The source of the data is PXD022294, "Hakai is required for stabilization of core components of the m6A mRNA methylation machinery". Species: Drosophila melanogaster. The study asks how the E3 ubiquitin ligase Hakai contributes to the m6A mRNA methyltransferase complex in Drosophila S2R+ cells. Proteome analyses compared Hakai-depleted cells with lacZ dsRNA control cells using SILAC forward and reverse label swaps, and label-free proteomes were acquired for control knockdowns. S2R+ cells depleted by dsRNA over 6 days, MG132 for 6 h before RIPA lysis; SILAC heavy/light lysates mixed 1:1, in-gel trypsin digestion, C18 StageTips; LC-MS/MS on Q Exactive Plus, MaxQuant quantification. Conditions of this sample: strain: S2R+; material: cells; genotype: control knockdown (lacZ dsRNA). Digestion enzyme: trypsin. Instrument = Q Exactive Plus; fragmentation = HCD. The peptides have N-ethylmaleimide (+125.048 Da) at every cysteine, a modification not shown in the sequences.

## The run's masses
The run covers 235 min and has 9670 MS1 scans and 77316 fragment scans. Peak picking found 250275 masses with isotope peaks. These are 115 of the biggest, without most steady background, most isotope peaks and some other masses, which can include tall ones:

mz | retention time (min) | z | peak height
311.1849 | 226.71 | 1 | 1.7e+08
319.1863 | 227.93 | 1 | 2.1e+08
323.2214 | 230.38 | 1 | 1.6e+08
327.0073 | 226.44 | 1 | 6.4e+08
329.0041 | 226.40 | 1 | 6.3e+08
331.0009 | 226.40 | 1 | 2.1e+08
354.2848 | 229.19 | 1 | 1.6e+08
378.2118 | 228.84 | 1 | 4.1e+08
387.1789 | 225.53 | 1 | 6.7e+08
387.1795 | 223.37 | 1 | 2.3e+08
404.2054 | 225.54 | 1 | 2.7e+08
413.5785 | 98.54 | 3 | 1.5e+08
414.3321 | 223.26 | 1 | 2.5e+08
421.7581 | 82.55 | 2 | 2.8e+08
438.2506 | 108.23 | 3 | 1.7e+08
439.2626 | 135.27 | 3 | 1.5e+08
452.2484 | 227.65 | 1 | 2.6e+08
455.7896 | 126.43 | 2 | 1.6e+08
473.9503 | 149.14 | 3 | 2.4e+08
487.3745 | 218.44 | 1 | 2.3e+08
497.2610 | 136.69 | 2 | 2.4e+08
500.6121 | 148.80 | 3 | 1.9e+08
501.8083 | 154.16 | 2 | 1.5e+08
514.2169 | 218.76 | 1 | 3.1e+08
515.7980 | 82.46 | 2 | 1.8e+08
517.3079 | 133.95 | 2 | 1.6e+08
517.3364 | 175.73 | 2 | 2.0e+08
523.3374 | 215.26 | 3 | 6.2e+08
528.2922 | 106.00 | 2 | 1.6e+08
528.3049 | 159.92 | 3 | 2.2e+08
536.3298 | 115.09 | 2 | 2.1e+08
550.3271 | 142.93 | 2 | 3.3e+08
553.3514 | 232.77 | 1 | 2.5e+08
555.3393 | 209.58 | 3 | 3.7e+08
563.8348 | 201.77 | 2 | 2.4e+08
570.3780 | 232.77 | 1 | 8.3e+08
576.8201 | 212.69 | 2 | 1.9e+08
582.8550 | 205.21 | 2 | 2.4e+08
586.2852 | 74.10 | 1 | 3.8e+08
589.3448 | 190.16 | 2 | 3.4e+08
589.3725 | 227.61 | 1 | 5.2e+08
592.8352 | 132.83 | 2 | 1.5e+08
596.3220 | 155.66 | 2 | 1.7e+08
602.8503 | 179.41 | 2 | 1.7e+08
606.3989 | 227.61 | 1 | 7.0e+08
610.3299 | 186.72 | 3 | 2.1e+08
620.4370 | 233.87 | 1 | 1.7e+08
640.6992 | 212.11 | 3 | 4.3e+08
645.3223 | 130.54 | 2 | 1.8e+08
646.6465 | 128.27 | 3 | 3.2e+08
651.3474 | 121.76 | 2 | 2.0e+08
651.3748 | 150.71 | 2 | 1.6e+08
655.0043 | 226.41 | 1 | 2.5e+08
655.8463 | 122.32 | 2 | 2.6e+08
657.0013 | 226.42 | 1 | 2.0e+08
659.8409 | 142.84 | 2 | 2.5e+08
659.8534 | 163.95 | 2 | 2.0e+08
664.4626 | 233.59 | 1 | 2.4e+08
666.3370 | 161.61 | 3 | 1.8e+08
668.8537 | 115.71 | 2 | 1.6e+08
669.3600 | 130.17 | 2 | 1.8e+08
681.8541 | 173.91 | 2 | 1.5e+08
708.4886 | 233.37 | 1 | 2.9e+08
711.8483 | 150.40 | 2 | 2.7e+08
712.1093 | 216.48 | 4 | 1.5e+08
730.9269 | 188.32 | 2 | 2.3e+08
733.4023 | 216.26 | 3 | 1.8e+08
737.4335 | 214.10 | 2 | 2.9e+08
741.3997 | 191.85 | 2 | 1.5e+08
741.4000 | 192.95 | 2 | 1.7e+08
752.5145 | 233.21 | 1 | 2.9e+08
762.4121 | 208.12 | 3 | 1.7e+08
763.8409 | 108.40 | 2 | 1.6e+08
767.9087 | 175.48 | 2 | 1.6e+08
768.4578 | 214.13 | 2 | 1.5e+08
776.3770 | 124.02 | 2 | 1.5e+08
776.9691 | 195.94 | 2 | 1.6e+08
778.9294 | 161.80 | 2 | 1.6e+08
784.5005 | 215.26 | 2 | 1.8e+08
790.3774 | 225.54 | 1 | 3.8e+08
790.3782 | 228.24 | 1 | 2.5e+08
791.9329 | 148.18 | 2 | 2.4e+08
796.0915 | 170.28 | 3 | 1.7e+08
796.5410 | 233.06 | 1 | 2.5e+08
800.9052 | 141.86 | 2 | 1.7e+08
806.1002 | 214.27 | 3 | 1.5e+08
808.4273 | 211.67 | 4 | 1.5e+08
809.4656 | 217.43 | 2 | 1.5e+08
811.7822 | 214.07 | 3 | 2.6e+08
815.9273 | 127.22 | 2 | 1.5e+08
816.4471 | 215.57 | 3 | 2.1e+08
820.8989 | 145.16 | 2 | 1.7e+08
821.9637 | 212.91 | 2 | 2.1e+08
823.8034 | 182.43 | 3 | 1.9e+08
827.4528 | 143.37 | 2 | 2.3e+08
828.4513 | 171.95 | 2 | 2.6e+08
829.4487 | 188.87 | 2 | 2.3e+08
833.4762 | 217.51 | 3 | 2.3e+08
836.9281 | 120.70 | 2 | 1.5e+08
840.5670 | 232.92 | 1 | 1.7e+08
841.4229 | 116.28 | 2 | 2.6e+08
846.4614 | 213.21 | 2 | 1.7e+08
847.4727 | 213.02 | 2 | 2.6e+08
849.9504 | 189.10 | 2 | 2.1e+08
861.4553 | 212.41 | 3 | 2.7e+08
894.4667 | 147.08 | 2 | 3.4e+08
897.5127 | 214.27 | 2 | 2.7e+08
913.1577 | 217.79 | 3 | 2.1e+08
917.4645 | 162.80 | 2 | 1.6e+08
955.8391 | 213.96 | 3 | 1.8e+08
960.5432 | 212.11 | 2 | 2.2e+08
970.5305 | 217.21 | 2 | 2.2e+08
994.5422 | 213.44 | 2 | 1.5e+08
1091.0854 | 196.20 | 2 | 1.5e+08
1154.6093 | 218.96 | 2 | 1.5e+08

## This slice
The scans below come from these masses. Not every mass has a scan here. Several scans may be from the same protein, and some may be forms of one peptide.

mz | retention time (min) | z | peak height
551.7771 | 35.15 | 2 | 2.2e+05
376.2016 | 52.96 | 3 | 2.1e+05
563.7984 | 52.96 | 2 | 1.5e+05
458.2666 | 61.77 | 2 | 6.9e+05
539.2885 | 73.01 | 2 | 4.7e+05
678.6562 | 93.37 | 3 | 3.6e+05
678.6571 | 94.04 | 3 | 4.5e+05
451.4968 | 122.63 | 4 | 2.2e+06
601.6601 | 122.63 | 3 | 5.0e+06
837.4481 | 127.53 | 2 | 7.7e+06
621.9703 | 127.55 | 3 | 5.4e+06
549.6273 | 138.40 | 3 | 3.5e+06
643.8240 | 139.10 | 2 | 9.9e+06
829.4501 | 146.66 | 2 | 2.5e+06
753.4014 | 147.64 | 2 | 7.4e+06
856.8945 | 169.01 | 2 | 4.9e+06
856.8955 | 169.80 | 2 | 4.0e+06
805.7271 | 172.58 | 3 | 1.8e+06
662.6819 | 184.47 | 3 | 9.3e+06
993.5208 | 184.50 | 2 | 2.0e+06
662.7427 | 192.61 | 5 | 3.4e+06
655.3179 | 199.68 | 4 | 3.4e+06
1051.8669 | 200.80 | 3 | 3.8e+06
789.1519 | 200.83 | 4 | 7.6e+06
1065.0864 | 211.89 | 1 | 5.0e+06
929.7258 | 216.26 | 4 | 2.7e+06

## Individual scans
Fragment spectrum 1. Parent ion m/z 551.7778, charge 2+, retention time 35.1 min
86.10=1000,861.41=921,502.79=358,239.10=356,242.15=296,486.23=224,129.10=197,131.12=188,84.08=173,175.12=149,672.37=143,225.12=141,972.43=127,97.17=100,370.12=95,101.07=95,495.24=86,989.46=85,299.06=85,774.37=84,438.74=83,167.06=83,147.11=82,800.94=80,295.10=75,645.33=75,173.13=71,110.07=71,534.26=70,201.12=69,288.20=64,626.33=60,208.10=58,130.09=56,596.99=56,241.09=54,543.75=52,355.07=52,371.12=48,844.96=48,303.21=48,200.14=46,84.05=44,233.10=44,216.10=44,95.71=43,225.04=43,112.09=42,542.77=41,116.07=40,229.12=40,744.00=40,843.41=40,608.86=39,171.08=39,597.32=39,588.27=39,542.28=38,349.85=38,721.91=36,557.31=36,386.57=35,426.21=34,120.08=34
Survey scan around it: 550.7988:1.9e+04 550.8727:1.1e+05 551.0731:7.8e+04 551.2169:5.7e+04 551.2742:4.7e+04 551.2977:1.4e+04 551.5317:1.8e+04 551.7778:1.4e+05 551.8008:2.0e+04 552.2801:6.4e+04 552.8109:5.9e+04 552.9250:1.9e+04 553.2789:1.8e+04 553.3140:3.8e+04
Candidate sequences: {"IQSENENLR": 0.99}
Source protein: Conserved oligomeric Golgi complex subunit 3 (Cog3, Q961G1)
Ions assigned: 84.05 = E-H2O immonium; 86.10 = L/I immonium; 101.07 = Q immonium; 112.09 = R-NH3 immonium; 175.12 = y(1); 216.10 = internal-QS; 225.12 = b(2)-NH3; 242.15 = b(2); 288.20 = y(2); 486.23 = y(8)-H2O++; 495.24 = y(8)++; 542.77 = parent-H2O++; 645.33 = y(5); 774.37 = y(6); 861.41 = y(7); 972.43 = y(8)-NH3; 989.46 = y(8)

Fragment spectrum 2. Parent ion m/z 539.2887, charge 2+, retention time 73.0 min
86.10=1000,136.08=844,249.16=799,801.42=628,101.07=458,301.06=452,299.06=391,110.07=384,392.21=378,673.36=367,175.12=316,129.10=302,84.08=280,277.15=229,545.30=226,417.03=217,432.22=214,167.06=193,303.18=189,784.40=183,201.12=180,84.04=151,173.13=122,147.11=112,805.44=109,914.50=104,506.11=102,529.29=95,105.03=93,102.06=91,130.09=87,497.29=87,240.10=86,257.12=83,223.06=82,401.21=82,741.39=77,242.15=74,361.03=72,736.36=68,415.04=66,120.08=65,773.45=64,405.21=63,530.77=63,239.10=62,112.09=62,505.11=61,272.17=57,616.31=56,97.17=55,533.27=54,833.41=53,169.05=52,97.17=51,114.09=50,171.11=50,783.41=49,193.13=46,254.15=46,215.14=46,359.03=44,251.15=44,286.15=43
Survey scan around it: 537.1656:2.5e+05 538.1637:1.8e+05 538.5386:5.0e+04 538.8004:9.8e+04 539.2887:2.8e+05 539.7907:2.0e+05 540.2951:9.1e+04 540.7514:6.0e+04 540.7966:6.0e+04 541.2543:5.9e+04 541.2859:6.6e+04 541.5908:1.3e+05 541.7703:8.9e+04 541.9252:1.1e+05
Candidate sequences: {"YLQQLEQR": 0.99}
Source protein: Conserved oligomeric Golgi complex subunit 3 (Cog3, Q961G1)
Ions assigned: 84.04 = E-H2O immonium; 86.10 = L/I immonium; 101.07 = Q immonium; 102.06 = E immonium; 112.09 = R-NH3 immonium; 136.08 = Y immonium; 175.12 = y(1); 242.15 = internal-LQ; 249.16 = a(2); 257.12 = internal-QQ; 277.15 = b(2); 286.15 = y(2)-NH3; 303.18 = y(2); 392.21 = y(6)-H2O++; 401.21 = y(6)++; 405.21 = b(3); 432.22 = y(3); 530.77 = parent-NH3++; 533.27 = b(4); 545.30 = y(4); 673.36 = y(5); 783.41 = y(6)-H2O; 784.40 = y(6)-NH3; 801.42 = y(6); 914.50 = y(7)

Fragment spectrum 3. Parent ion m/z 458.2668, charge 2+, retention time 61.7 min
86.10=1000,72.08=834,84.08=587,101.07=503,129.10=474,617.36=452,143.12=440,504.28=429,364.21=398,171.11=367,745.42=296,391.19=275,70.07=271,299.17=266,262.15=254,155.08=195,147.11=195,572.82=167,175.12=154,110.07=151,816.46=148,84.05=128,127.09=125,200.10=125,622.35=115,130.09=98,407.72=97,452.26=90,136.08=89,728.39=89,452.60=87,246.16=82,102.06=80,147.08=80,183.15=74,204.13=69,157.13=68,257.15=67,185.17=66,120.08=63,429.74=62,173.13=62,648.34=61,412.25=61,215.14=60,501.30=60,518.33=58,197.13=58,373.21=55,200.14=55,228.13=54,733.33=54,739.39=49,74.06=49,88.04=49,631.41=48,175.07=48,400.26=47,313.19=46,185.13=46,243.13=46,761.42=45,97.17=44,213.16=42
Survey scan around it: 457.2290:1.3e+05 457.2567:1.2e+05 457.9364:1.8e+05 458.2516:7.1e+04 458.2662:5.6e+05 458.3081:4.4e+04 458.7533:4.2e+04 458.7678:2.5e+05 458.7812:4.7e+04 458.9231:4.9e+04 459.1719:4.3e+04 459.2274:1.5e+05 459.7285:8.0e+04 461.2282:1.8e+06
Candidate sequences: {"VAQLIESR": 0.99}
Source protein: Conserved oligomeric Golgi complex subunit 3 (Cog3, Q961G1)
Ions assigned: 72.08 = V immonium; 84.05 = E-H2O immonium; 86.10 = L/I immonium; 101.07 = Q immonium; 102.06 = E immonium; 143.12 = a(2); 171.11 = b(2); 175.12 = y(1); 200.10 = internal-AQ; 215.14 = internal-IE-CO; 243.13 = internal-IE; 262.15 = y(2); 299.17 = b(3); 313.19 = internal-AQL; 364.21 = y(6)-H2O++; 373.21 = y(6)++; 391.19 = y(3); 412.25 = b(4); 504.28 = y(4); 617.36 = y(5); 728.39 = y(6)-NH3; 745.42 = y(6); 816.46 = y(7)

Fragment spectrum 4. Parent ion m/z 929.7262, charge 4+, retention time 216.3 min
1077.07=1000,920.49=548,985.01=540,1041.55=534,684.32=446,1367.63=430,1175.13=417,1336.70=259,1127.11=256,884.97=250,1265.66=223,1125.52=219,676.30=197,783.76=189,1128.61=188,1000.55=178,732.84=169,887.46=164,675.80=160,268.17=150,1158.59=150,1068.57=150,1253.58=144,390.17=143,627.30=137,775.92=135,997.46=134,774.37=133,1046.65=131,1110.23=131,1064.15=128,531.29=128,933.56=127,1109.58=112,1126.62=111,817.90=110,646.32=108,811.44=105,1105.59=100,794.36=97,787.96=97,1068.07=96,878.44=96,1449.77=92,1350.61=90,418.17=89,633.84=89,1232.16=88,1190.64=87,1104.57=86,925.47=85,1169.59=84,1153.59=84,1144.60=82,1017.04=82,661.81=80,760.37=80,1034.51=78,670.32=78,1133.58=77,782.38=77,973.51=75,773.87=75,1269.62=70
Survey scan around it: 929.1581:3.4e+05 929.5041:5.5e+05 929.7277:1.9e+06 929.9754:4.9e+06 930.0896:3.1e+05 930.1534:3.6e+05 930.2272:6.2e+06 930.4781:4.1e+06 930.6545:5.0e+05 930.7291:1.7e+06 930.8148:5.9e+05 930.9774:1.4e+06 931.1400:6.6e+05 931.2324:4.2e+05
Candidate sequences: {"IEM[+15.9949]LEEHVQQNPVALEAFATIAHQLLQDVQER": 0.99}
Source protein: Conserved oligomeric Golgi complex subunit 3 (Cog3, Q961G1)
Ions assigned: 268.17 = internal-PVA; 390.17 = b(3); 531.29 = y(4); 627.30 = b(10)++; 646.32 = y(5); 675.80 = b(11)-NH3++; 676.30 = b(11)-NH3++ isotope; 684.32 = b(11)++; 732.84 = b(12)++; 773.87 = b(13)-NH3++; 774.37 = y(6); 775.92 = y(13)++; 782.38 = b(13)++; 783.76 = y(21)+++; 811.44 = y(14)++; 817.90 = b(14)++; 884.97 = y(15)++; 887.46 = y(7); 920.49 = y(16)++; 925.47 = parent-NH3++++; 985.01 = y(17)++; 997.46 = b(8); 1000.55 = y(8); 1041.55 = y(18)++; 1068.07 = y(19)-H2O++; 1068.57 = y(19)-NH3++; 1077.07 = y(19)++; 1109.58 = y(29)+++; 1125.52 = b(9); 1126.62 = y(20)++; 1128.61 = y(9); 1158.59 = y(30)+++; 1175.13 = y(21)++; 1232.16 = y(22)++; 1253.58 = b(10); 1265.66 = y(10); 1336.70 = y(11); 1350.61 = b(11)-NH3; 1367.63 = b(11); 1449.77 = y(12)

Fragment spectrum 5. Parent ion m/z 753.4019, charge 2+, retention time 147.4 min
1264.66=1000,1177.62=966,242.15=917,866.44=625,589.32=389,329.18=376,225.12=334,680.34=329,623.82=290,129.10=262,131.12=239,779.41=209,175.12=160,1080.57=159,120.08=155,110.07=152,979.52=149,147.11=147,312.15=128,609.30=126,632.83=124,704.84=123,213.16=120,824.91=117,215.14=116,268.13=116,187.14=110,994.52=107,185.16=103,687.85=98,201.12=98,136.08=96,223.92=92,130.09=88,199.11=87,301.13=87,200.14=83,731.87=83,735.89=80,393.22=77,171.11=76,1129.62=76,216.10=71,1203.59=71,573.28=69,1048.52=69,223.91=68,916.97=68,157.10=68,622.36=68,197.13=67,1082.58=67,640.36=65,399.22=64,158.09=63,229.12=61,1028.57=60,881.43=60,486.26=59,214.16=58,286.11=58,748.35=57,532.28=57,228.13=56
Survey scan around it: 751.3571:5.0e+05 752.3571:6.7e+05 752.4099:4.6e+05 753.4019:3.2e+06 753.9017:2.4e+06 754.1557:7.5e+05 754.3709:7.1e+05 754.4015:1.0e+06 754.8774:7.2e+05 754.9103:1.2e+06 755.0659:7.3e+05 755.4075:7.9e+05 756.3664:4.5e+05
Candidate sequences: {"LQSPTLSVASEAFR": 0.99}
Source protein: Conserved oligomeric Golgi complex subunit 3 (Cog3, Q961G1)
Ions assigned: 120.08 = F immonium; 158.09 = y(1)-NH3; 171.11 = internal-VA; 175.12 = y(1); 187.14 = internal-TL-CO; 197.13 = internal-TL-H2O; 199.11 = internal-PT; 201.12 = internal-LS; 214.16 = a(2); 215.14 = internal-TL; 216.10 = internal-QS; 225.12 = b(2)-NH3; 242.15 = b(2); 312.15 = b(3)-NH3; 329.18 = b(3); 393.22 = y(3); 399.22 = internal-SPTL; 589.32 = y(11)++; 609.30 = y(5); 622.36 = b(6)-H2O; 623.82 = y(12)-H2O++; 632.83 = y(12)++; 640.36 = b(6); 680.34 = y(6); 687.85 = y(13)-H2O++; 779.41 = y(7); 866.44 = y(8); 979.52 = y(9); 1080.57 = y(10); 1177.62 = y(11); 1264.66 = y(12)

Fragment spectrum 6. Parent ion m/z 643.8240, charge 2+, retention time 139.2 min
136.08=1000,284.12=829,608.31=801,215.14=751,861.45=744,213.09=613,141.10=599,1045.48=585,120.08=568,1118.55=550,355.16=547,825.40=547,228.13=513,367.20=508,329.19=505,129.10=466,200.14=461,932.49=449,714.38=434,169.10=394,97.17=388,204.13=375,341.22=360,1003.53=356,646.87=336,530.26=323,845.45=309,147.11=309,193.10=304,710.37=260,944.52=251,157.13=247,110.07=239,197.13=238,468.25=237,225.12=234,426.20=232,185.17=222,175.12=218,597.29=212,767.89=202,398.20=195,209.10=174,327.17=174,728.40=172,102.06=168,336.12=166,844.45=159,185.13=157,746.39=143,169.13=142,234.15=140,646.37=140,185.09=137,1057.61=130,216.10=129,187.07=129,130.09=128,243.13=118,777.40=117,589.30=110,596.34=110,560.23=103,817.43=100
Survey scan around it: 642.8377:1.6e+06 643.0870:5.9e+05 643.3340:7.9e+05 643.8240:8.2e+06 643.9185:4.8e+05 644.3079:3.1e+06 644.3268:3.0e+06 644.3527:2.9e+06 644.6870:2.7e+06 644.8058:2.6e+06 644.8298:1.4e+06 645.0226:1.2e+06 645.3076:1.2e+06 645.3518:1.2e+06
Candidate sequences: {"APDAAFALYYGK": 0.99}
Source protein: Conserved oligomeric Golgi complex subunit 3 (Cog3, Q961G1)
Ions assigned: 120.08 = F immonium; 129.10 = y(1)-H2O; 130.09 = y(1)-NH3; 136.08 = Y immonium; 141.10 = a(2); 147.11 = y(1); 157.13 = internal-AL-CO; 169.10 = b(2); 185.09 = internal-PD-CO; 185.13 = internal-AL; 187.07 = internal-DA; 204.13 = y(2); 213.09 = internal-PD; 284.12 = b(3); 327.17 = a(4); 355.16 = b(4); 367.20 = y(3); 398.20 = a(5); 426.20 = b(5); 530.26 = y(4); 608.31 = y(11)++; 714.38 = y(6); 861.45 = y(7); 932.49 = y(8); 1003.53 = y(9); 1118.55 = y(10)

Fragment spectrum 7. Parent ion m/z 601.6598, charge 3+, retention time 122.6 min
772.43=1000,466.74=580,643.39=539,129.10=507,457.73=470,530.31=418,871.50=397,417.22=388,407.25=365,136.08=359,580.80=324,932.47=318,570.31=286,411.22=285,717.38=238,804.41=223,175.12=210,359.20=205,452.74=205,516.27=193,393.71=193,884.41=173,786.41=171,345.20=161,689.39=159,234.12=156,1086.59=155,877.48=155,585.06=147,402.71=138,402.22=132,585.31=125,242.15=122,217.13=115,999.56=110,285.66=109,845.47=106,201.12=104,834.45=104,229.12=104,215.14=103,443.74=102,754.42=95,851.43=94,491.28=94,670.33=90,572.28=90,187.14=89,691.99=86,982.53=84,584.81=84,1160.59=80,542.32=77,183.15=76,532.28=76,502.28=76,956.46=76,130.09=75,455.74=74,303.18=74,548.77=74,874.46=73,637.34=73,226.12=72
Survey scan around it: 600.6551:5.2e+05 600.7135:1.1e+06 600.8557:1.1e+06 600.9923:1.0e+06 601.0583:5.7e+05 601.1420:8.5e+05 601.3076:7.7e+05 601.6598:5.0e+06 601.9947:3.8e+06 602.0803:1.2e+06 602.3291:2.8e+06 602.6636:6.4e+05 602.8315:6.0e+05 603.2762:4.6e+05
Candidate sequences: {"RLHYFSQVELLNQR": 0.99}
Source protein: Conserved oligomeric Golgi complex subunit 3 (Cog3, Q961G1)
Ions assigned: 136.08 = Y immonium; 175.12 = y(1); 201.12 = internal-VE-CO; 229.12 = internal-VE; 285.66 = b(4)++; 303.18 = y(2); 359.20 = b(5)++; 393.71 = b(6)-H2O++; 402.71 = b(6)++; 407.25 = b(3); 417.22 = y(3); 457.73 = b(7)-H2O++; 466.74 = b(7)++; 491.28 = y(8)-H2O++; 516.27 = b(8)++; 530.31 = y(4); 542.32 = a(4); 570.31 = b(4); 572.28 = b(9)-NH3++; 580.80 = b(9)++; 637.34 = b(10)++; 643.39 = y(5); 689.39 = a(5); 717.38 = b(5); 754.42 = y(6)-H2O; 772.43 = y(6); 786.41 = b(6)-H2O; 804.41 = b(6); 871.50 = y(7); 932.47 = b(7); 982.53 = y(8)-NH3; 999.56 = y(8); 1086.59 = y(9); 1160.59 = b(9)

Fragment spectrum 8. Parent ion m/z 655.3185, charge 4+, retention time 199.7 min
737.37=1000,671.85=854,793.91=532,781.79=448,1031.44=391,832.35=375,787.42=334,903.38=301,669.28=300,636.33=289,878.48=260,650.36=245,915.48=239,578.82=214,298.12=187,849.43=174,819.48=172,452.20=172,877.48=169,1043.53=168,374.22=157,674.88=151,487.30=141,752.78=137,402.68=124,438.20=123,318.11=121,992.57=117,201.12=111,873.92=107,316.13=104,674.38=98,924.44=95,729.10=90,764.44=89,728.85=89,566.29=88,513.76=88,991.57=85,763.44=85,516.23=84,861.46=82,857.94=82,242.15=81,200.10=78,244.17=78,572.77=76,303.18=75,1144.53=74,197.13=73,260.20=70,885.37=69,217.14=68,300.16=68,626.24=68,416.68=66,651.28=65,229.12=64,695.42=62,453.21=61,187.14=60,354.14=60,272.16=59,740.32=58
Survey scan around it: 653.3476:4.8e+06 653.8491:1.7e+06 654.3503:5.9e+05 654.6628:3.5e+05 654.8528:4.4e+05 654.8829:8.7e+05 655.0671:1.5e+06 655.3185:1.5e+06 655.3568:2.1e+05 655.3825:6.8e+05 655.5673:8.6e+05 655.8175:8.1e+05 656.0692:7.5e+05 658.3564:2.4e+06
Candidate sequences: {"SEHSLDYAQLMADLQQHYLAQR via the M+1 peak": 0.99}
Source protein: Conserved oligomeric Golgi complex subunit 3 (Cog3, Q961G1)
Ions assigned: 200.10 = internal-AQ; 201.12 = internal-SL; 229.12 = internal-LD; 242.15 = internal-QL; 300.16 = internal-ADL; 303.18 = y(2); 318.11 = internal-MAD; 354.14 = b(3); 374.22 = y(3); 416.68 = b(7)++; 452.20 = b(8)++; 453.21 = internal-HSLD; 487.30 = y(4); 513.76 = y(8)-NH3++; 516.23 = b(9)++; 572.77 = b(10)++; 578.82 = y(9)++; 636.33 = y(10)++; 650.36 = y(5); 651.28 = b(6)-H2O; 669.28 = b(6); 671.85 = y(11)++; 728.85 = y(12)-NH3++; 737.37 = y(12)++; 787.42 = y(6); 793.91 = y(13)++; 832.35 = b(7); 849.43 = y(14)-NH3++; 857.94 = y(14)++; 885.37 = b(8)-H2O; 903.38 = b(8); 915.48 = y(7); 1031.44 = b(9); 1043.53 = y(8); 1144.53 = b(10)

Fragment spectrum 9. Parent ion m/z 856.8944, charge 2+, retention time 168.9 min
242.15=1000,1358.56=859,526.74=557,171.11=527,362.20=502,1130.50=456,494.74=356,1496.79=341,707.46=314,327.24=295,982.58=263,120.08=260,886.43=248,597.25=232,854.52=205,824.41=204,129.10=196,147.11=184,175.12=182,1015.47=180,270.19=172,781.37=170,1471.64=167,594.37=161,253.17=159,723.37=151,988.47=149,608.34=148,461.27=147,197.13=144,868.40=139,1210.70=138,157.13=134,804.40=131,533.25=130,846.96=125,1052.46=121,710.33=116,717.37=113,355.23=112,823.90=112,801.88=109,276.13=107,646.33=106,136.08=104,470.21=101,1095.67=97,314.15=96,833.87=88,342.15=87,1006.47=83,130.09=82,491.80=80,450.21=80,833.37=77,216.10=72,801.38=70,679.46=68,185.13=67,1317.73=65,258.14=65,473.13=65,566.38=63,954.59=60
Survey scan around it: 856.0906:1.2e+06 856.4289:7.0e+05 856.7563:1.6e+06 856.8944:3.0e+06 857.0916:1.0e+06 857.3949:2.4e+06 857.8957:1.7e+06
Candidate sequences: {"LGALCDEYDFVSQK": 0.99}
Source protein: Conserved oligomeric Golgi complex subunit 3 (Cog3, Q961G1)
Ions assigned: 120.08 = F immonium; 129.10 = y(1)-H2O; 130.09 = y(1)-NH3; 136.08 = Y immonium; 147.11 = y(1); 157.13 = internal-AL-CO; 171.11 = b(2); 185.13 = internal-AL; 216.10 = internal-SQ; 242.15 = b(3); 258.14 = y(2)-NH3; 314.15 = internal-LC-CO; 327.24 = a(4); 342.15 = internal-LC; 355.23 = b(4); 362.20 = y(3); 461.27 = y(4); 470.21 = internal-GALC; 473.13 = internal-CDE; 608.34 = y(5); 723.37 = y(6); 886.43 = y(7); 1015.47 = y(8); 1130.50 = y(9); 1358.56 = y(10); 1471.64 = y(11)

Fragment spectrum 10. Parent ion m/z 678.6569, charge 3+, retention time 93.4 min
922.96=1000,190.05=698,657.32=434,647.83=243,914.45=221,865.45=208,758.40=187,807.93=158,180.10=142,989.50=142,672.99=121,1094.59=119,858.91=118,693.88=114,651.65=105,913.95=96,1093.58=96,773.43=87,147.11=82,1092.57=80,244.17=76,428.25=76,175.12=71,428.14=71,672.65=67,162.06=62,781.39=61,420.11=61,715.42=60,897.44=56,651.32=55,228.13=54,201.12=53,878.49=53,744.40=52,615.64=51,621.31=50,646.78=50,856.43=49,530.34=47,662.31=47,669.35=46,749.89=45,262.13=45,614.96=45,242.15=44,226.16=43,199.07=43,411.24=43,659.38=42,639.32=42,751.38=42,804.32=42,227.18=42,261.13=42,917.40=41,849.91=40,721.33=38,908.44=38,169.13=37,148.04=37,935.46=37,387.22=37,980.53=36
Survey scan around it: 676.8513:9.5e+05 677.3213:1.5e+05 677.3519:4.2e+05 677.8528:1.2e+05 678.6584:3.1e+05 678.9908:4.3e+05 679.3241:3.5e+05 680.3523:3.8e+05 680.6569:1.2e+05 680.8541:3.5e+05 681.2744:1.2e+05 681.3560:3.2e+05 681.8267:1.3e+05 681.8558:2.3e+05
Candidate sequences: {"[+42.0106]-M[+15.9949]DDVERIQSENENLRK": 0.99}
Source protein: Conserved oligomeric Golgi complex subunit 3 (Cog3, Q961G1)
Ions assigned: 147.11 = y(1); 162.06 = a(1); 190.05 = b(1); 228.13 = internal-NL; 242.15 = internal-IQ; 387.22 = y(6)++; 420.11 = b(3); 530.34 = y(4); 615.64 = y(15)+++; 657.32 = parent-CH4SO+++; 659.38 = y(5); 672.65 = parent-H2O+++; 672.99 = parent-NH3+++; 693.88 = y(11)++; 749.89 = y(12)-NH3++; 758.40 = y(12)++; 773.43 = y(6); 804.32 = b(6); 807.93 = y(13)++; 865.45 = y(14)++; 913.95 = y(15)-H2O++; 914.45 = y(15)-NH3++; 917.40 = b(7); 922.96 = y(15)++; 989.50 = y(8)

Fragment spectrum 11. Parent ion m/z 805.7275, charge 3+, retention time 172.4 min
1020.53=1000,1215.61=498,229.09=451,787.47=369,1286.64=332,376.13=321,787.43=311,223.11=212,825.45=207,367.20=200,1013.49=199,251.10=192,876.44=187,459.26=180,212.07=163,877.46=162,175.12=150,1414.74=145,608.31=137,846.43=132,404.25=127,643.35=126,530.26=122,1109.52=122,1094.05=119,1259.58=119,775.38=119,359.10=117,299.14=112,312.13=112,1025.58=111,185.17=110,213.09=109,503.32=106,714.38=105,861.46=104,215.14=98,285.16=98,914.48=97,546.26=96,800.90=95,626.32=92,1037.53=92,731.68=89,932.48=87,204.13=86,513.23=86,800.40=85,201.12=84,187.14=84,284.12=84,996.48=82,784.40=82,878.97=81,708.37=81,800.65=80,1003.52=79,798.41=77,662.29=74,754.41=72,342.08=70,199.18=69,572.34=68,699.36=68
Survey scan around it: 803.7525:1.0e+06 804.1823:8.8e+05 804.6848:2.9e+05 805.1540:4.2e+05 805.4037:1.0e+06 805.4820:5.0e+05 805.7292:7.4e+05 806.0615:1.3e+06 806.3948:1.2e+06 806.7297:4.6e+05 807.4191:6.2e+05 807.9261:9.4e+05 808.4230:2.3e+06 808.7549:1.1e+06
Compared with scan 6, this peptide measures about 1128.53 Da heavier. Recurring here: that scan's y(2), y(3), y(4), y(6), y(7), y(8), y(9) and y(11)++.
Candidate sequences: {"NNM[+15.9949]PDASAALKAPDAAFALYYGK": 0.99}
Source protein: Conserved oligomeric Golgi complex subunit 3 (Cog3, Q961G1)
Ions assigned: 204.13 = y(2); 212.07 = b(2)-NH3; 213.09 = internal-PD; 229.09 = b(2); 284.12 = internal-PDA; 312.13 = b(3)-CH4SO; 359.10 = b(3)-NH3; 367.20 = y(3); 376.13 = b(3); 513.23 = internal-PDASAA; 530.26 = y(4); 608.31 = y(11)++; 626.32 = y(5)-NH3; 643.35 = y(5); 699.36 = y(13)-NH3++; 714.38 = y(6); 784.40 = parent-CH4SO+++; 861.46 = y(7); 878.97 = y(17)++; 914.48 = y(18)++; 932.48 = y(8); 1003.52 = y(9); 1020.53 = y(20)++; 1094.05 = y(21)++; 1215.61 = y(11); 1286.64 = y(12); 1414.74 = y(13)

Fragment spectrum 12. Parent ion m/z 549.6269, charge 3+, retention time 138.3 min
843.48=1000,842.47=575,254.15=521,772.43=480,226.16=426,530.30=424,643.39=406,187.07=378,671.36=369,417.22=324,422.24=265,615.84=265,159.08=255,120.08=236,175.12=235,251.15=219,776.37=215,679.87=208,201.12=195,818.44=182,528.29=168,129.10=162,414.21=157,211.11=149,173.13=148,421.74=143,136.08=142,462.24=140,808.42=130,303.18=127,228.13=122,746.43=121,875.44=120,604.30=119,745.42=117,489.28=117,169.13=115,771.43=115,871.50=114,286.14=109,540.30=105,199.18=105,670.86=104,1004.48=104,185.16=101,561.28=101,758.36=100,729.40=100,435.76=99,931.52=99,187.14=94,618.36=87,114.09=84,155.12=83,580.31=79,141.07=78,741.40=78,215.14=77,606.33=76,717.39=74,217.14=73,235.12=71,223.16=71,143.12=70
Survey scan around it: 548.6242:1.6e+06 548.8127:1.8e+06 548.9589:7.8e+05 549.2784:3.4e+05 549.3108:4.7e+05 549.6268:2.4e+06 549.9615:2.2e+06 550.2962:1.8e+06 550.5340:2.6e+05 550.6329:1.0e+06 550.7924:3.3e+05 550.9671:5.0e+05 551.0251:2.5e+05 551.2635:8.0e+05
Relative to scan 7, this peptide measures about 156.10 Da lighter. Recurring here: that scan's y(1), y(2), y(3), y(4), y(5), y(6) and y(7). Moved by the same mass: that scan's b(3) to 251.15 (b(2) here), b(4) to 414.21 (b(3) here), b(5) to 561.28 (b(4) here), b(7) to 776.37 (b(6) here), b(9) to 1004.48 (b(8) here).
Candidate sequences: {"LHYFSQVELLNQR": 0.99}
Source protein: Conserved oligomeric Golgi complex subunit 3 (Cog3, Q961G1)
Ions assigned: 120.08 = F immonium; 136.08 = Y immonium; 175.12 = y(1); 223.16 = a(2); 251.15 = b(2); 303.18 = y(2); 414.21 = b(3); 417.22 = y(3); 462.24 = internal-FSQV; 530.30 = y(4); 561.28 = b(4); 643.39 = y(5); 758.36 = b(6)-H2O; 772.43 = y(6); 776.37 = b(6); 871.50 = y(7); 875.44 = b(7); 1004.48 = b(8)

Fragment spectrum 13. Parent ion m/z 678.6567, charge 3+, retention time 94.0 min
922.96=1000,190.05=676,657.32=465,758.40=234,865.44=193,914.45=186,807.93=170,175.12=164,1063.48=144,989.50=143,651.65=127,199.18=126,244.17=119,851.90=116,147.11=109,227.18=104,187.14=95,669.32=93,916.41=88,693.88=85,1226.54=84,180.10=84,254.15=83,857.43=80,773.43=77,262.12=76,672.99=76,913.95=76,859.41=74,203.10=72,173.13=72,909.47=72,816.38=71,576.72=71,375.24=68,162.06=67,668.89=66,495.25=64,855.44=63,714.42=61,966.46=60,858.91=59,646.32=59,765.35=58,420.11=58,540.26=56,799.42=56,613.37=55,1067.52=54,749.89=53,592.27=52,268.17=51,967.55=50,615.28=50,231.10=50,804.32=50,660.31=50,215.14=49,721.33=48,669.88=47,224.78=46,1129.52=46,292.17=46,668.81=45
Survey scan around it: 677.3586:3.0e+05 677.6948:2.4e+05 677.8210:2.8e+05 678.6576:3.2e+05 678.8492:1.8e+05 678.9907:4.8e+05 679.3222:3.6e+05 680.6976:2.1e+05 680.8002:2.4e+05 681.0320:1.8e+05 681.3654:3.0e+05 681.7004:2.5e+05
Same precursor as scan 10. The peaks in common include that scan's y(1), y(6), y(8), y(11)++, y(12)++, y(13)++, y(14)++ and y(15)++.
Candidate sequences: {"[+42.0106]-M[+15.9949]DDVERIQSENENLRK": 0.99}
Source protein: Conserved oligomeric Golgi complex subunit 3 (Cog3, Q961G1)
Ions assigned: 147.11 = y(1); 162.06 = a(1); 190.05 = b(1); 420.11 = b(3); 495.25 = y(8)++; 657.32 = parent-CH4SO+++; 693.88 = y(11)++; 758.40 = y(12)++; 773.43 = y(6); 799.42 = y(13)-NH3++; 804.32 = b(6); 807.93 = y(13)++; 865.44 = y(14)++; 913.95 = y(15)-H2O++; 914.45 = y(15)-NH3++; 922.96 = y(15)++; 989.50 = y(8)

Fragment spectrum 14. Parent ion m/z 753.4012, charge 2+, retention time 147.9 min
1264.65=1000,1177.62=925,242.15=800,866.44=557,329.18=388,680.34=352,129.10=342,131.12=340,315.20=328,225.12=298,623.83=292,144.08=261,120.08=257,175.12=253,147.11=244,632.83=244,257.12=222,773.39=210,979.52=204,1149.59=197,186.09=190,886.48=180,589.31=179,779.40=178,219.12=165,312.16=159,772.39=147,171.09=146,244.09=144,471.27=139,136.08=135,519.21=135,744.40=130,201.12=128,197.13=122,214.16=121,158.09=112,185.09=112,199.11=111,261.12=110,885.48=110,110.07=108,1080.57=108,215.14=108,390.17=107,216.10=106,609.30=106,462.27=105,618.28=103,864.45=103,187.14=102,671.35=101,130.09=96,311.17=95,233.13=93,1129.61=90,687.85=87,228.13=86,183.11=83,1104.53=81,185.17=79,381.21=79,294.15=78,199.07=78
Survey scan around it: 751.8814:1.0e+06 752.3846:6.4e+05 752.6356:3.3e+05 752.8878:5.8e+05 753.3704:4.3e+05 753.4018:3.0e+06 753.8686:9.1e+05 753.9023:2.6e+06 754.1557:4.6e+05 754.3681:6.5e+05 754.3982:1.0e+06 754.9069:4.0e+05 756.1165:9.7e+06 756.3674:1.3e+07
Same precursor as scan 5 and at about the same time. The peaks in common include scan 5's y(7), y(8), y(9), y(10), y(11), y(11)++, y(12) and y(12)++.
Candidate sequences: {"LQSPTLSVASEAFR": 0.99}
Source protein: Conserved oligomeric Golgi complex subunit 3 (Cog3, Q961G1)
Ions assigned: 120.08 = F immonium; 158.09 = y(1)-NH3; 175.12 = y(1); 183.11 = internal-LS-H2O; 185.09 = internal-SP; 187.14 = internal-TL-CO; 197.13 = internal-TL-H2O; 199.11 = internal-PT; 201.12 = internal-LS; 214.16 = a(2); 215.14 = internal-TL; 216.10 = internal-QS; 225.12 = b(2)-NH3; 242.15 = b(2); 311.17 = b(3)-H2O; 312.16 = b(3)-NH3; 329.18 = b(3); 589.31 = y(11)++; 609.30 = y(5); 623.83 = y(12)-H2O++; 632.83 = y(12)++; 680.34 = y(6); 687.85 = y(13)-H2O++; 744.40 = parent-H2O++; 779.40 = y(7); 866.44 = y(8); 979.52 = y(9); 1080.57 = y(10); 1177.62 = y(11); 1264.65 = y(12)

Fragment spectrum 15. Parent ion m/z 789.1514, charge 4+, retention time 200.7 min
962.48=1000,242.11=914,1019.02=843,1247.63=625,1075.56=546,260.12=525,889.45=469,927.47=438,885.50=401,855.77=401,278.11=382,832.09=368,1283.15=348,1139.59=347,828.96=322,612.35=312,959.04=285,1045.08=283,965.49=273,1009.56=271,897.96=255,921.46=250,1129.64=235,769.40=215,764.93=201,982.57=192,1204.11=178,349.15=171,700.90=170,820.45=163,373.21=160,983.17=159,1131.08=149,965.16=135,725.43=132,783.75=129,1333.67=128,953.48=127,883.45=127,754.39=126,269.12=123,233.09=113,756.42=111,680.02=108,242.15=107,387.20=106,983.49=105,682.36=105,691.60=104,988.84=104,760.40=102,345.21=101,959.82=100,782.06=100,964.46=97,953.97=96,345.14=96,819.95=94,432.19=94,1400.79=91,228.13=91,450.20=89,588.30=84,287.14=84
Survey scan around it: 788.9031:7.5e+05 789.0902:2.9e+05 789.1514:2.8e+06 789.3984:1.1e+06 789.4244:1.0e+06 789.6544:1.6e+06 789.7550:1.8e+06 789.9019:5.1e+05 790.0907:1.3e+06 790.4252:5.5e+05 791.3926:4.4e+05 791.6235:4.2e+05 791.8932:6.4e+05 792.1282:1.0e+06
Candidate sequences: {"TSALNTASEQLIEEQERLQELSHEIQR via the M+1 peak": 0.99}
Source protein: Conserved oligomeric Golgi complex subunit 3 (Cog3, Q961G1)
Ions assigned: 228.13 = internal-LN; 242.11 = b(3)-H2O; 242.15 = internal-QL; 260.12 = b(3); 269.12 = internal-NTA-H2O; 287.14 = internal-NTA; 345.14 = internal-SEQ; 345.21 = a(4); 373.21 = b(4); 588.30 = b(6); 682.36 = y(5); 760.40 = y(12)-H2O++; 769.40 = y(6); 832.09 = y(20)+++; 855.77 = y(21)+++; 889.45 = y(22)+++; 897.96 = y(14)++; 927.47 = y(23)+++; 953.48 = y(15)-H2O++; 953.97 = y(15)-NH3++; 962.48 = y(15)++; 965.16 = y(24)+++; 965.49 = y(24)+++ isotope; 988.84 = y(25)+++; 1019.02 = y(16)++; 1075.56 = y(17)++; 1131.08 = y(18)-NH3++; 1139.59 = y(9); 1204.11 = y(19)++; 1247.63 = y(20)++; 1283.15 = y(21)++; 1333.67 = y(22)++

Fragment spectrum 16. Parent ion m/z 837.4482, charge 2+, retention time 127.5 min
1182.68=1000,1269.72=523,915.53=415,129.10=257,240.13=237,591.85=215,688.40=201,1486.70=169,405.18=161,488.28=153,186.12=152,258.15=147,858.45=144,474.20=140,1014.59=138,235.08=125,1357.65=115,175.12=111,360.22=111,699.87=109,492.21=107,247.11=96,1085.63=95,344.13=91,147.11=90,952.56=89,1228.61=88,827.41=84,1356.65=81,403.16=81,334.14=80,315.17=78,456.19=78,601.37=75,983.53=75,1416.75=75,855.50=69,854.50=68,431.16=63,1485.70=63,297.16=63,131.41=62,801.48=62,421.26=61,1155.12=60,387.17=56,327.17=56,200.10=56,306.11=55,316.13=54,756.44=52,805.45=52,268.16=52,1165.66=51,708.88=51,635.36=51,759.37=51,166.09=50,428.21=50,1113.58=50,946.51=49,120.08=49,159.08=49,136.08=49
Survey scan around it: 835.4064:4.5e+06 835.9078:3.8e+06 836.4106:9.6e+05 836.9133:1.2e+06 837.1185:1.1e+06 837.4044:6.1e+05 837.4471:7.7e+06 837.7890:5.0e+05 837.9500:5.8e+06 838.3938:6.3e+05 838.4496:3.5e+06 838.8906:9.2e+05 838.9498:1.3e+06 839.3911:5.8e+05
Candidate sequences: {"ASVM[+15.9949]SPAVNLSIQNVK": 0.99}
Source protein: Conserved oligomeric Golgi complex subunit 3 (Cog3, Q961G1)
Ions assigned: 129.10 = y(1)-H2O; 147.11 = y(1); 159.08 = b(2); 235.08 = internal-M[+15.9949]S; 240.13 = b(3)-H2O; 247.11 = internal-VM[+15.9949]; 258.15 = b(3); 268.16 = internal-PAV; 297.16 = internal-NLS-H2O; 315.17 = internal-NLS; 316.13 = internal-SVM[+15.9949]-H2O; 334.14 = internal-SVM[+15.9949]; 360.22 = y(3); 387.17 = b(4)-H2O; 403.16 = internal-M[+15.9949]SPA; 405.18 = b(4); 428.21 = b(5)-CH4SO; 474.20 = b(5)-H2O; 488.28 = y(4); 492.21 = b(5); 591.85 = y(11)++; 601.37 = y(5); 635.36 = y(12)++; 688.40 = y(6); 699.87 = y(13)-H2O++; 708.88 = y(13)++; 759.37 = b(8); 801.48 = y(7); 805.45 = parent-CH4SO++; 915.53 = y(8); 1014.59 = y(9); 1085.63 = y(10); 1165.66 = y(11)-NH3; 1182.68 = y(11); 1269.72 = y(12); 1416.75 = y(13)

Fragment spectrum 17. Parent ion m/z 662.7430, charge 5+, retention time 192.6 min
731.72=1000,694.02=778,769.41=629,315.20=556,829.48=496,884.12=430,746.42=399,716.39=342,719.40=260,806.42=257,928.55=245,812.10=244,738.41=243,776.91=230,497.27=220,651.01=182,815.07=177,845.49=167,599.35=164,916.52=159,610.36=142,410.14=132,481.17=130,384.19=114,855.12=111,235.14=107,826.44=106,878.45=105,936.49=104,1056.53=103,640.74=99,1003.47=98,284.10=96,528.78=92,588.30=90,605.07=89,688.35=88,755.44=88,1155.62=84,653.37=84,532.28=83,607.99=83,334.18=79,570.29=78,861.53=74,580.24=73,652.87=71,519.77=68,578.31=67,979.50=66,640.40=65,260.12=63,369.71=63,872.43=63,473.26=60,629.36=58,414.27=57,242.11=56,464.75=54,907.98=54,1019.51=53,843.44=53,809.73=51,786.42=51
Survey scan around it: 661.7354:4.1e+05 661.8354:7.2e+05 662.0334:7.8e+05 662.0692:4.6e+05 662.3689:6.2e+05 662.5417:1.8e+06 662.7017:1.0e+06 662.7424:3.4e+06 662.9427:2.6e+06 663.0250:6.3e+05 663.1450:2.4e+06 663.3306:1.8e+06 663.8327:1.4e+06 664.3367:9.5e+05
Candidate sequences: {"TSALNTASEQLIEEQERLQELSHEIQRR via the M+1 peak": 0.90}
Source protein: Conserved oligomeric Golgi complex subunit 3 (Cog3, Q961G1)
Ions assigned: 242.11 = b(3)-H2O; 260.12 = b(3); 570.29 = b(6)-H2O; 588.30 = b(6); 607.99 = y(14)+++; 651.01 = y(15)+++; 694.02 = y(16)+++; 731.72 = y(17)+++; 769.41 = y(18)+++; 812.10 = y(19)+++; 855.12 = y(20)+++; 884.12 = y(21)+++; 979.50 = y(24)+++; 1003.47 = b(10)

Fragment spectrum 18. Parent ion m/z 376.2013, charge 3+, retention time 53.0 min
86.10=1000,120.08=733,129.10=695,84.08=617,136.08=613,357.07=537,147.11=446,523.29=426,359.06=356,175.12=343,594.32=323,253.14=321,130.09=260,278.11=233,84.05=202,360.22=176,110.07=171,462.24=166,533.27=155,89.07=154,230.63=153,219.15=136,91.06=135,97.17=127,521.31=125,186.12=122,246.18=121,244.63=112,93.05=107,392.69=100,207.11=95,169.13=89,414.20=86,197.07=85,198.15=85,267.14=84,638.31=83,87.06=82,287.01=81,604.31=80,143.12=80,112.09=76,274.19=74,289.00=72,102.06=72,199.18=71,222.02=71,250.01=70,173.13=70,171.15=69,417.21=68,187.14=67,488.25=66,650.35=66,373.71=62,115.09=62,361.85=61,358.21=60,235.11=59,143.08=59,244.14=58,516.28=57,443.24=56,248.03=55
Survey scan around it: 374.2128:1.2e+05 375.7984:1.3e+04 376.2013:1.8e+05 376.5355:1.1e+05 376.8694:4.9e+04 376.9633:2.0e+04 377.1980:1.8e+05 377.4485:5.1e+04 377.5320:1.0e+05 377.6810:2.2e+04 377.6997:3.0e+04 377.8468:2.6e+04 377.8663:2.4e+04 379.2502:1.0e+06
Candidate sequences: {"FKDAAAYNVK": 0.99}
Source protein: Conserved oligomeric Golgi complex subunit 3 (Cog3, Q961G1)
Ions assigned: 84.08 = K-NH3 immonium; 87.06 = N immonium; 120.08 = F immonium; 129.10 = y(1)-H2O; 130.09 = y(1)-NH3; 136.08 = Y immonium; 147.11 = y(1); 246.18 = y(2); 267.14 = b(5)++; 360.22 = y(3); 417.21 = y(8)-H2O++; 462.24 = b(4); 523.29 = y(4); 533.27 = b(5); 594.32 = y(5); 604.31 = b(6)

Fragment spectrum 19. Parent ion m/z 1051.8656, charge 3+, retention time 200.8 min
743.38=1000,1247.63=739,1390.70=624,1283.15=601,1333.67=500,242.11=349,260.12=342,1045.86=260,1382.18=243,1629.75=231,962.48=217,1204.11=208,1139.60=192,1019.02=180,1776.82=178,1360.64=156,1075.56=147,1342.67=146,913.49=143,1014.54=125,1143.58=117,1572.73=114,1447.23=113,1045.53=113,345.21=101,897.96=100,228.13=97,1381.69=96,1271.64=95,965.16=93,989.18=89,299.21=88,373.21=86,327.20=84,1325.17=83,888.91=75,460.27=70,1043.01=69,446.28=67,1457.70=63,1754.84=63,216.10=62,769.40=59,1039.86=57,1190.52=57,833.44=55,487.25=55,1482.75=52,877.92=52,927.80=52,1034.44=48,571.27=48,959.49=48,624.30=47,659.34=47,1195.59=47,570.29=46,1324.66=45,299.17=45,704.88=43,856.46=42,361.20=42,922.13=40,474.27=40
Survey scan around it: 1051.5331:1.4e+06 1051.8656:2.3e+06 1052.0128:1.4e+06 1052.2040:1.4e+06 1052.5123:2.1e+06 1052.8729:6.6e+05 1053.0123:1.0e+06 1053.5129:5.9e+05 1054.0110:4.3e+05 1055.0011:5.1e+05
Candidate sequences: {"TSALNTASEQLIEEQERLQELSHEIQR via the M+1 peak": 0.99}
Source protein: Conserved oligomeric Golgi complex subunit 3 (Cog3, Q961G1)
Ions assigned: 216.10 = internal-NT; 228.13 = internal-LN; 242.11 = b(3)-H2O; 260.12 = b(3); 299.17 = internal-ALN; 345.21 = a(4); 373.21 = b(4); 487.25 = b(5); 570.29 = y(9)++; 571.27 = b(6)-NH3; 659.34 = b(7); 704.88 = y(11)++; 769.40 = y(6); 833.44 = y(13)++; 897.96 = y(14)++; 962.48 = y(15)++; 965.16 = y(24)+++; 1019.02 = y(16)++; 1045.53 = parent-H2O+++; 1045.86 = parent-NH3+++; 1075.56 = y(17)++; 1195.59 = y(19)-NH3++; 1204.11 = y(19)++; 1247.63 = y(20)++; 1283.15 = y(21)++; 1324.66 = y(22)-H2O++; 1325.17 = y(22)-NH3++; 1333.67 = y(22)++; 1381.69 = y(23)-H2O++; 1382.18 = y(23)-NH3++; 1390.70 = y(23)++; 1447.23 = y(24)++; 1482.75 = y(25)++

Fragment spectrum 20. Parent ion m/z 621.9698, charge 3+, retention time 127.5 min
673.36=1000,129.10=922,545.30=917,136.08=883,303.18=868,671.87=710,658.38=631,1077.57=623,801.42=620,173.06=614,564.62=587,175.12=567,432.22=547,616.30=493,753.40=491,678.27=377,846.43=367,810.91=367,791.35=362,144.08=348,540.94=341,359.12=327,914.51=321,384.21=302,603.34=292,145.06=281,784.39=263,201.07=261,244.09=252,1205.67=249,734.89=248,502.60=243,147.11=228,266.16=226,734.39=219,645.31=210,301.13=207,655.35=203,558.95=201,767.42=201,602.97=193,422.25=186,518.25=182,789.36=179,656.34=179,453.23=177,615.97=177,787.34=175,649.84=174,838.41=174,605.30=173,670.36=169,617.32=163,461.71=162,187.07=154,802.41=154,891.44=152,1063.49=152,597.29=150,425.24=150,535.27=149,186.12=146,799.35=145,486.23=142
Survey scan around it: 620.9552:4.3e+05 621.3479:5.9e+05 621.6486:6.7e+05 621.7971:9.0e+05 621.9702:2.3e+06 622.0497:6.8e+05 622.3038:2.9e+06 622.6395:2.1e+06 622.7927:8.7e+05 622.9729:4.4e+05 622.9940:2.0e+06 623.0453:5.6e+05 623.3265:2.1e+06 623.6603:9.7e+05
Relative to scan 2, the neutral mass is about 786.32 Da heavier. The peaks in common include scan 2's y(1), y(2), y(3), y(4), y(5), y(6) and y(7). Moved by the same mass: that scan's b(2) to 1063.49 (b(9) here).
Candidate sequences: {"GDADYHKYLQQLEQR": 0.99}
Source protein: Conserved oligomeric Golgi complex subunit 3 (Cog3, Q961G1)
Ions assigned: 136.08 = Y immonium; 145.06 = a(2); 173.06 = b(2); 175.12 = y(1); 187.07 = internal-DA; 244.09 = b(3); 266.16 = internal-HK; 301.13 = internal-YH; 303.18 = y(2); 359.12 = b(4); 432.22 = y(3); 540.94 = y(12)+++; 545.30 = y(4); 564.62 = y(13)+++; 602.97 = y(14)+++; 603.34 = y(9)++; 615.97 = parent-H2O+++; 616.30 = parent-NH3+++; 655.35 = y(5)-H2O; 656.34 = y(5)-NH3; 671.87 = y(10)++; 673.36 = y(5); 753.40 = y(11)++; 784.39 = y(6)-NH3; 787.34 = b(7); 801.42 = y(6); 810.91 = y(12)++; 846.43 = y(13)++; 914.51 = y(7); 1063.49 = b(9); 1077.57 = y(8); 1205.67 = y(9)

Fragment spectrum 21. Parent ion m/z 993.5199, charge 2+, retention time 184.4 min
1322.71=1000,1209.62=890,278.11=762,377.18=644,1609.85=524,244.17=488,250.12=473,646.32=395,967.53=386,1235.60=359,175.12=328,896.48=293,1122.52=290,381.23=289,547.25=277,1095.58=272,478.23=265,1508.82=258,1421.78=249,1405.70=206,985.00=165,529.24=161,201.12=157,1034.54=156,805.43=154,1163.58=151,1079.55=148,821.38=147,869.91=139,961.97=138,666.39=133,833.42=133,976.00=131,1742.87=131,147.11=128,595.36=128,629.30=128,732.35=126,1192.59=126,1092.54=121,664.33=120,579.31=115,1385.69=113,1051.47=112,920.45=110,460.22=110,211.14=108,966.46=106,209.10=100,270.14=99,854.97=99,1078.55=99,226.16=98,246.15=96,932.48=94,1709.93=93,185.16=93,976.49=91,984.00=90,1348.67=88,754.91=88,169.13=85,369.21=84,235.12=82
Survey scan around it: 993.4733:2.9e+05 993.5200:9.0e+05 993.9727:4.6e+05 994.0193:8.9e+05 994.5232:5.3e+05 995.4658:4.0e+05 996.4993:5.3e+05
Candidate sequences: {"NYVTSVINQATEATLHPK": 0.99}
Source protein: Conserved oligomeric Golgi complex subunit 3 (Cog3, Q961G1)
Ions assigned: 147.11 = y(1); 201.12 = internal-VT; 226.16 = y(2)-H2O; 235.12 = internal-HP; 244.17 = y(2); 250.12 = a(2); 278.11 = b(2); 377.18 = b(3); 381.23 = y(3); 460.22 = b(4)-H2O; 478.23 = b(4); 547.25 = b(5)-H2O; 595.36 = y(5); 646.32 = b(6)-H2O; 664.33 = b(6); 666.39 = y(6); 754.91 = y(14)++; 805.43 = y(15)++; 854.97 = y(16)++; 896.48 = y(8); 967.53 = y(9); 985.00 = parent-NH3++; 1078.55 = y(10)-NH3; 1095.58 = y(10); 1192.59 = y(11)-NH3; 1209.62 = y(11); 1322.71 = y(12); 1421.78 = y(13); 1508.82 = y(14); 1609.85 = y(15); 1742.87 = b(16)

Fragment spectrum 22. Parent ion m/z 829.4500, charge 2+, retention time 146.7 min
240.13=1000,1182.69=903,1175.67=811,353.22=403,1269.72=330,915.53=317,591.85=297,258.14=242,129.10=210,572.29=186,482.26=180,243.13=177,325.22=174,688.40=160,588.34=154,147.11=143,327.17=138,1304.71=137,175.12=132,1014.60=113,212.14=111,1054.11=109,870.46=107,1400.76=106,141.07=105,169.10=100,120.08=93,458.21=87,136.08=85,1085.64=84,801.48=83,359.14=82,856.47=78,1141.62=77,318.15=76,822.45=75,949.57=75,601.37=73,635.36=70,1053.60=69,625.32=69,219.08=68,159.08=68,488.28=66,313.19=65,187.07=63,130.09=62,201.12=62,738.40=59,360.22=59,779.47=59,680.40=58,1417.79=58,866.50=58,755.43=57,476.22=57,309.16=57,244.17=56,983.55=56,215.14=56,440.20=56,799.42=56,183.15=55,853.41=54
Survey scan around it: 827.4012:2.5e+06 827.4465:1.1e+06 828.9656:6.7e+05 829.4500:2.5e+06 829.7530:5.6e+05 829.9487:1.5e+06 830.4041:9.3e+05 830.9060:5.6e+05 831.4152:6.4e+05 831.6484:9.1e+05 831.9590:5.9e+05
Relative to scan 16, this peptide measures about 16.00 Da lighter. The peaks in common include scan 16's y(7), y(8), y(9), y(10), y(11), y(11)++, y(12) and y(12)++. Moved by the same mass: that scan's b(5) to 476.22, y(13) to 1400.76.
Candidate sequences: {"ASVMSPAVNLSIQNVK": 0.99}
Source protein: Conserved oligomeric Golgi complex subunit 3 (Cog3, Q961G1)
Ions assigned: 129.10 = y(1)-H2O; 130.09 = y(1)-NH3; 141.07 = b(2)-H2O; 147.11 = y(1); 159.08 = b(2); 169.10 = internal-PA; 201.12 = internal-LS; 219.08 = internal-MS; 240.13 = b(3)-H2O; 258.14 = b(3); 318.15 = internal-SVM; 360.22 = y(3); 458.21 = b(5)-H2O; 476.22 = b(5); 488.28 = y(4); 591.85 = y(11)++; 601.37 = y(5); 635.36 = y(12)++; 688.40 = y(6); 801.48 = y(7); 915.53 = y(8); 1014.60 = y(9); 1085.64 = y(10); 1182.69 = y(11); 1269.72 = y(12); 1400.76 = y(13)
Another precursor seems to contribute: SNTDTGTLANLPWNR, charge 2, m/z 830.41; its peaks: 175.12 = y(1); 572.29 = y(4); 799.42 = y(6); 870.46 = y(7); 983.55 = y(8); 1141.62 = y(10)

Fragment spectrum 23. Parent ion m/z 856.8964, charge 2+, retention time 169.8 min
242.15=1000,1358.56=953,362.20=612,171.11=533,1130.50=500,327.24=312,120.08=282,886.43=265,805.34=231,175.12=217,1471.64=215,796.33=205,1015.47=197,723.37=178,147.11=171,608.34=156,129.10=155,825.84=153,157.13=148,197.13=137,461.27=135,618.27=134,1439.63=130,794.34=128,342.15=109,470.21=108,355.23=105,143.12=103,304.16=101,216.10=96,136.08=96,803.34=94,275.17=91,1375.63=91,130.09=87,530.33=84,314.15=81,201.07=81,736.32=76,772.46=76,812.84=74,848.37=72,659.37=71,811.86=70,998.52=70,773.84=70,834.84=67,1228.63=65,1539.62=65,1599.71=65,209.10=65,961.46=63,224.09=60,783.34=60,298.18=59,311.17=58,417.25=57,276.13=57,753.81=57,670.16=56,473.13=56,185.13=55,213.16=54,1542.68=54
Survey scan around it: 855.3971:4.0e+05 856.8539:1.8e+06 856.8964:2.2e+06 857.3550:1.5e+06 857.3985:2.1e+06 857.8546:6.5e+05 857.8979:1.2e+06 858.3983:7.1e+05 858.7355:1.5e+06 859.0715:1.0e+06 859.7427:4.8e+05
Same precursor as scan 9. Shared peaks include scan 9's y(4), y(5), y(6), y(7), y(8), y(9), y(10) and y(11).
Candidate sequences: {"LGALCDEYDFVSQK": 0.99}
Source protein: Conserved oligomeric Golgi complex subunit 3 (Cog3, Q961G1)
Ions assigned: 120.08 = F immonium; 129.10 = y(1)-H2O; 130.09 = y(1)-NH3; 136.08 = Y immonium; 143.12 = a(2); 147.11 = y(1); 157.13 = internal-AL-CO; 171.11 = b(2); 185.13 = internal-AL; 216.10 = internal-SQ; 242.15 = b(3); 275.17 = y(2); 314.15 = internal-LC-CO; 327.24 = a(4); 342.15 = internal-LC; 355.23 = b(4); 362.20 = y(3); 461.27 = y(4); 470.21 = internal-GALC; 473.13 = internal-CDE; 608.34 = y(5); 723.37 = y(6); 736.32 = y(11)++; 848.37 = parent-NH3++; 886.43 = y(7); 1015.47 = y(8); 1130.50 = y(9); 1358.56 = y(10); 1471.64 = y(11); 1542.68 = y(12); 1599.71 = y(13)

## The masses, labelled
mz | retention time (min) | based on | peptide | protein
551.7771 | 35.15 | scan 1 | IQSENENLR | Cog3
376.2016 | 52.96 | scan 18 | FKDAAAYNVK | Cog3
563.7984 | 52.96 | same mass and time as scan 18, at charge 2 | FKDAAAYNVK | Cog3
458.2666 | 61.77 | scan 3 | VAQLIESR | Cog3
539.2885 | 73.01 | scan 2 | YLQQLEQR | Cog3
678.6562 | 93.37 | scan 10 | [+42.0106]-M[+15.9949]DDVERIQSENENLRK | Cog3
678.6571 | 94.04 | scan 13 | [+42.0106]-M[+15.9949]DDVERIQSENENLRK | Cog3
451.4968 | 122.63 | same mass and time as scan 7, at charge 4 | RLHYFSQVELLNQR | Cog3
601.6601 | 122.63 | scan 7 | RLHYFSQVELLNQR | Cog3
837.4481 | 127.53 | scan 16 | ASVM[+15.9949]SPAVNLSIQNVK | Cog3
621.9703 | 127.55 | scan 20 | GDADYHKYLQQLEQR | Cog3
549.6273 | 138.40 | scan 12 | LHYFSQVELLNQR | Cog3
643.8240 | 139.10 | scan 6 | APDAAFALYYGK | Cog3
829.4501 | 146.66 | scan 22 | ASVMSPAVNLSIQNVK | Cog3
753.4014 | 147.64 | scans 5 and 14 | LQSPTLSVASEAFR | Cog3
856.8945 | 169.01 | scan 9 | LGALCDEYDFVSQK | Cog3
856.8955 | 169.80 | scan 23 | LGALCDEYDFVSQK | Cog3
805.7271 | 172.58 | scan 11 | NNM[+15.9949]PDASAALKAPDAAFALYYGK | Cog3
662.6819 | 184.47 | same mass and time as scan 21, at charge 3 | NYVTSVINQATEATLHPK | Cog3
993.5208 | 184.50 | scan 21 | NYVTSVINQATEATLHPK | Cog3
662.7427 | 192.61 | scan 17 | TSALNTASEQLIEEQERLQELSHEIQRR via the M+1 peak | Cog3
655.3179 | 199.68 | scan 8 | SEHSLDYAQLMADLQQHYLAQR via the M+1 peak | Cog3
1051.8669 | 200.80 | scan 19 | TSALNTASEQLIEEQERLQELSHEIQR via the M+1 peak | Cog3
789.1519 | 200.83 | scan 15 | TSALNTASEQLIEEQERLQELSHEIQR via the M+1 peak | Cog3
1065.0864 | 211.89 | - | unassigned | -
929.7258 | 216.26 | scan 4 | IEM[+15.9949]LEEHVQQNPVALEAFATIAHQLLQDVQER | Cog3

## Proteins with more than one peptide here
- Scans 1, 2, 3, 4, 5, 6, 7, 8, 9, 10, 11, 12, 13, 14, 15, 16, 17, 18, 19, 20, 21, 22 and 23: 18 peptides of Conserved oligomeric Golgi complex subunit 3 (Cog3, Q961G1). These scans cover residues 1-16, 110-124, 142-210, 229-238, 252-292, 303-348 and 425-456 of its 905 residues.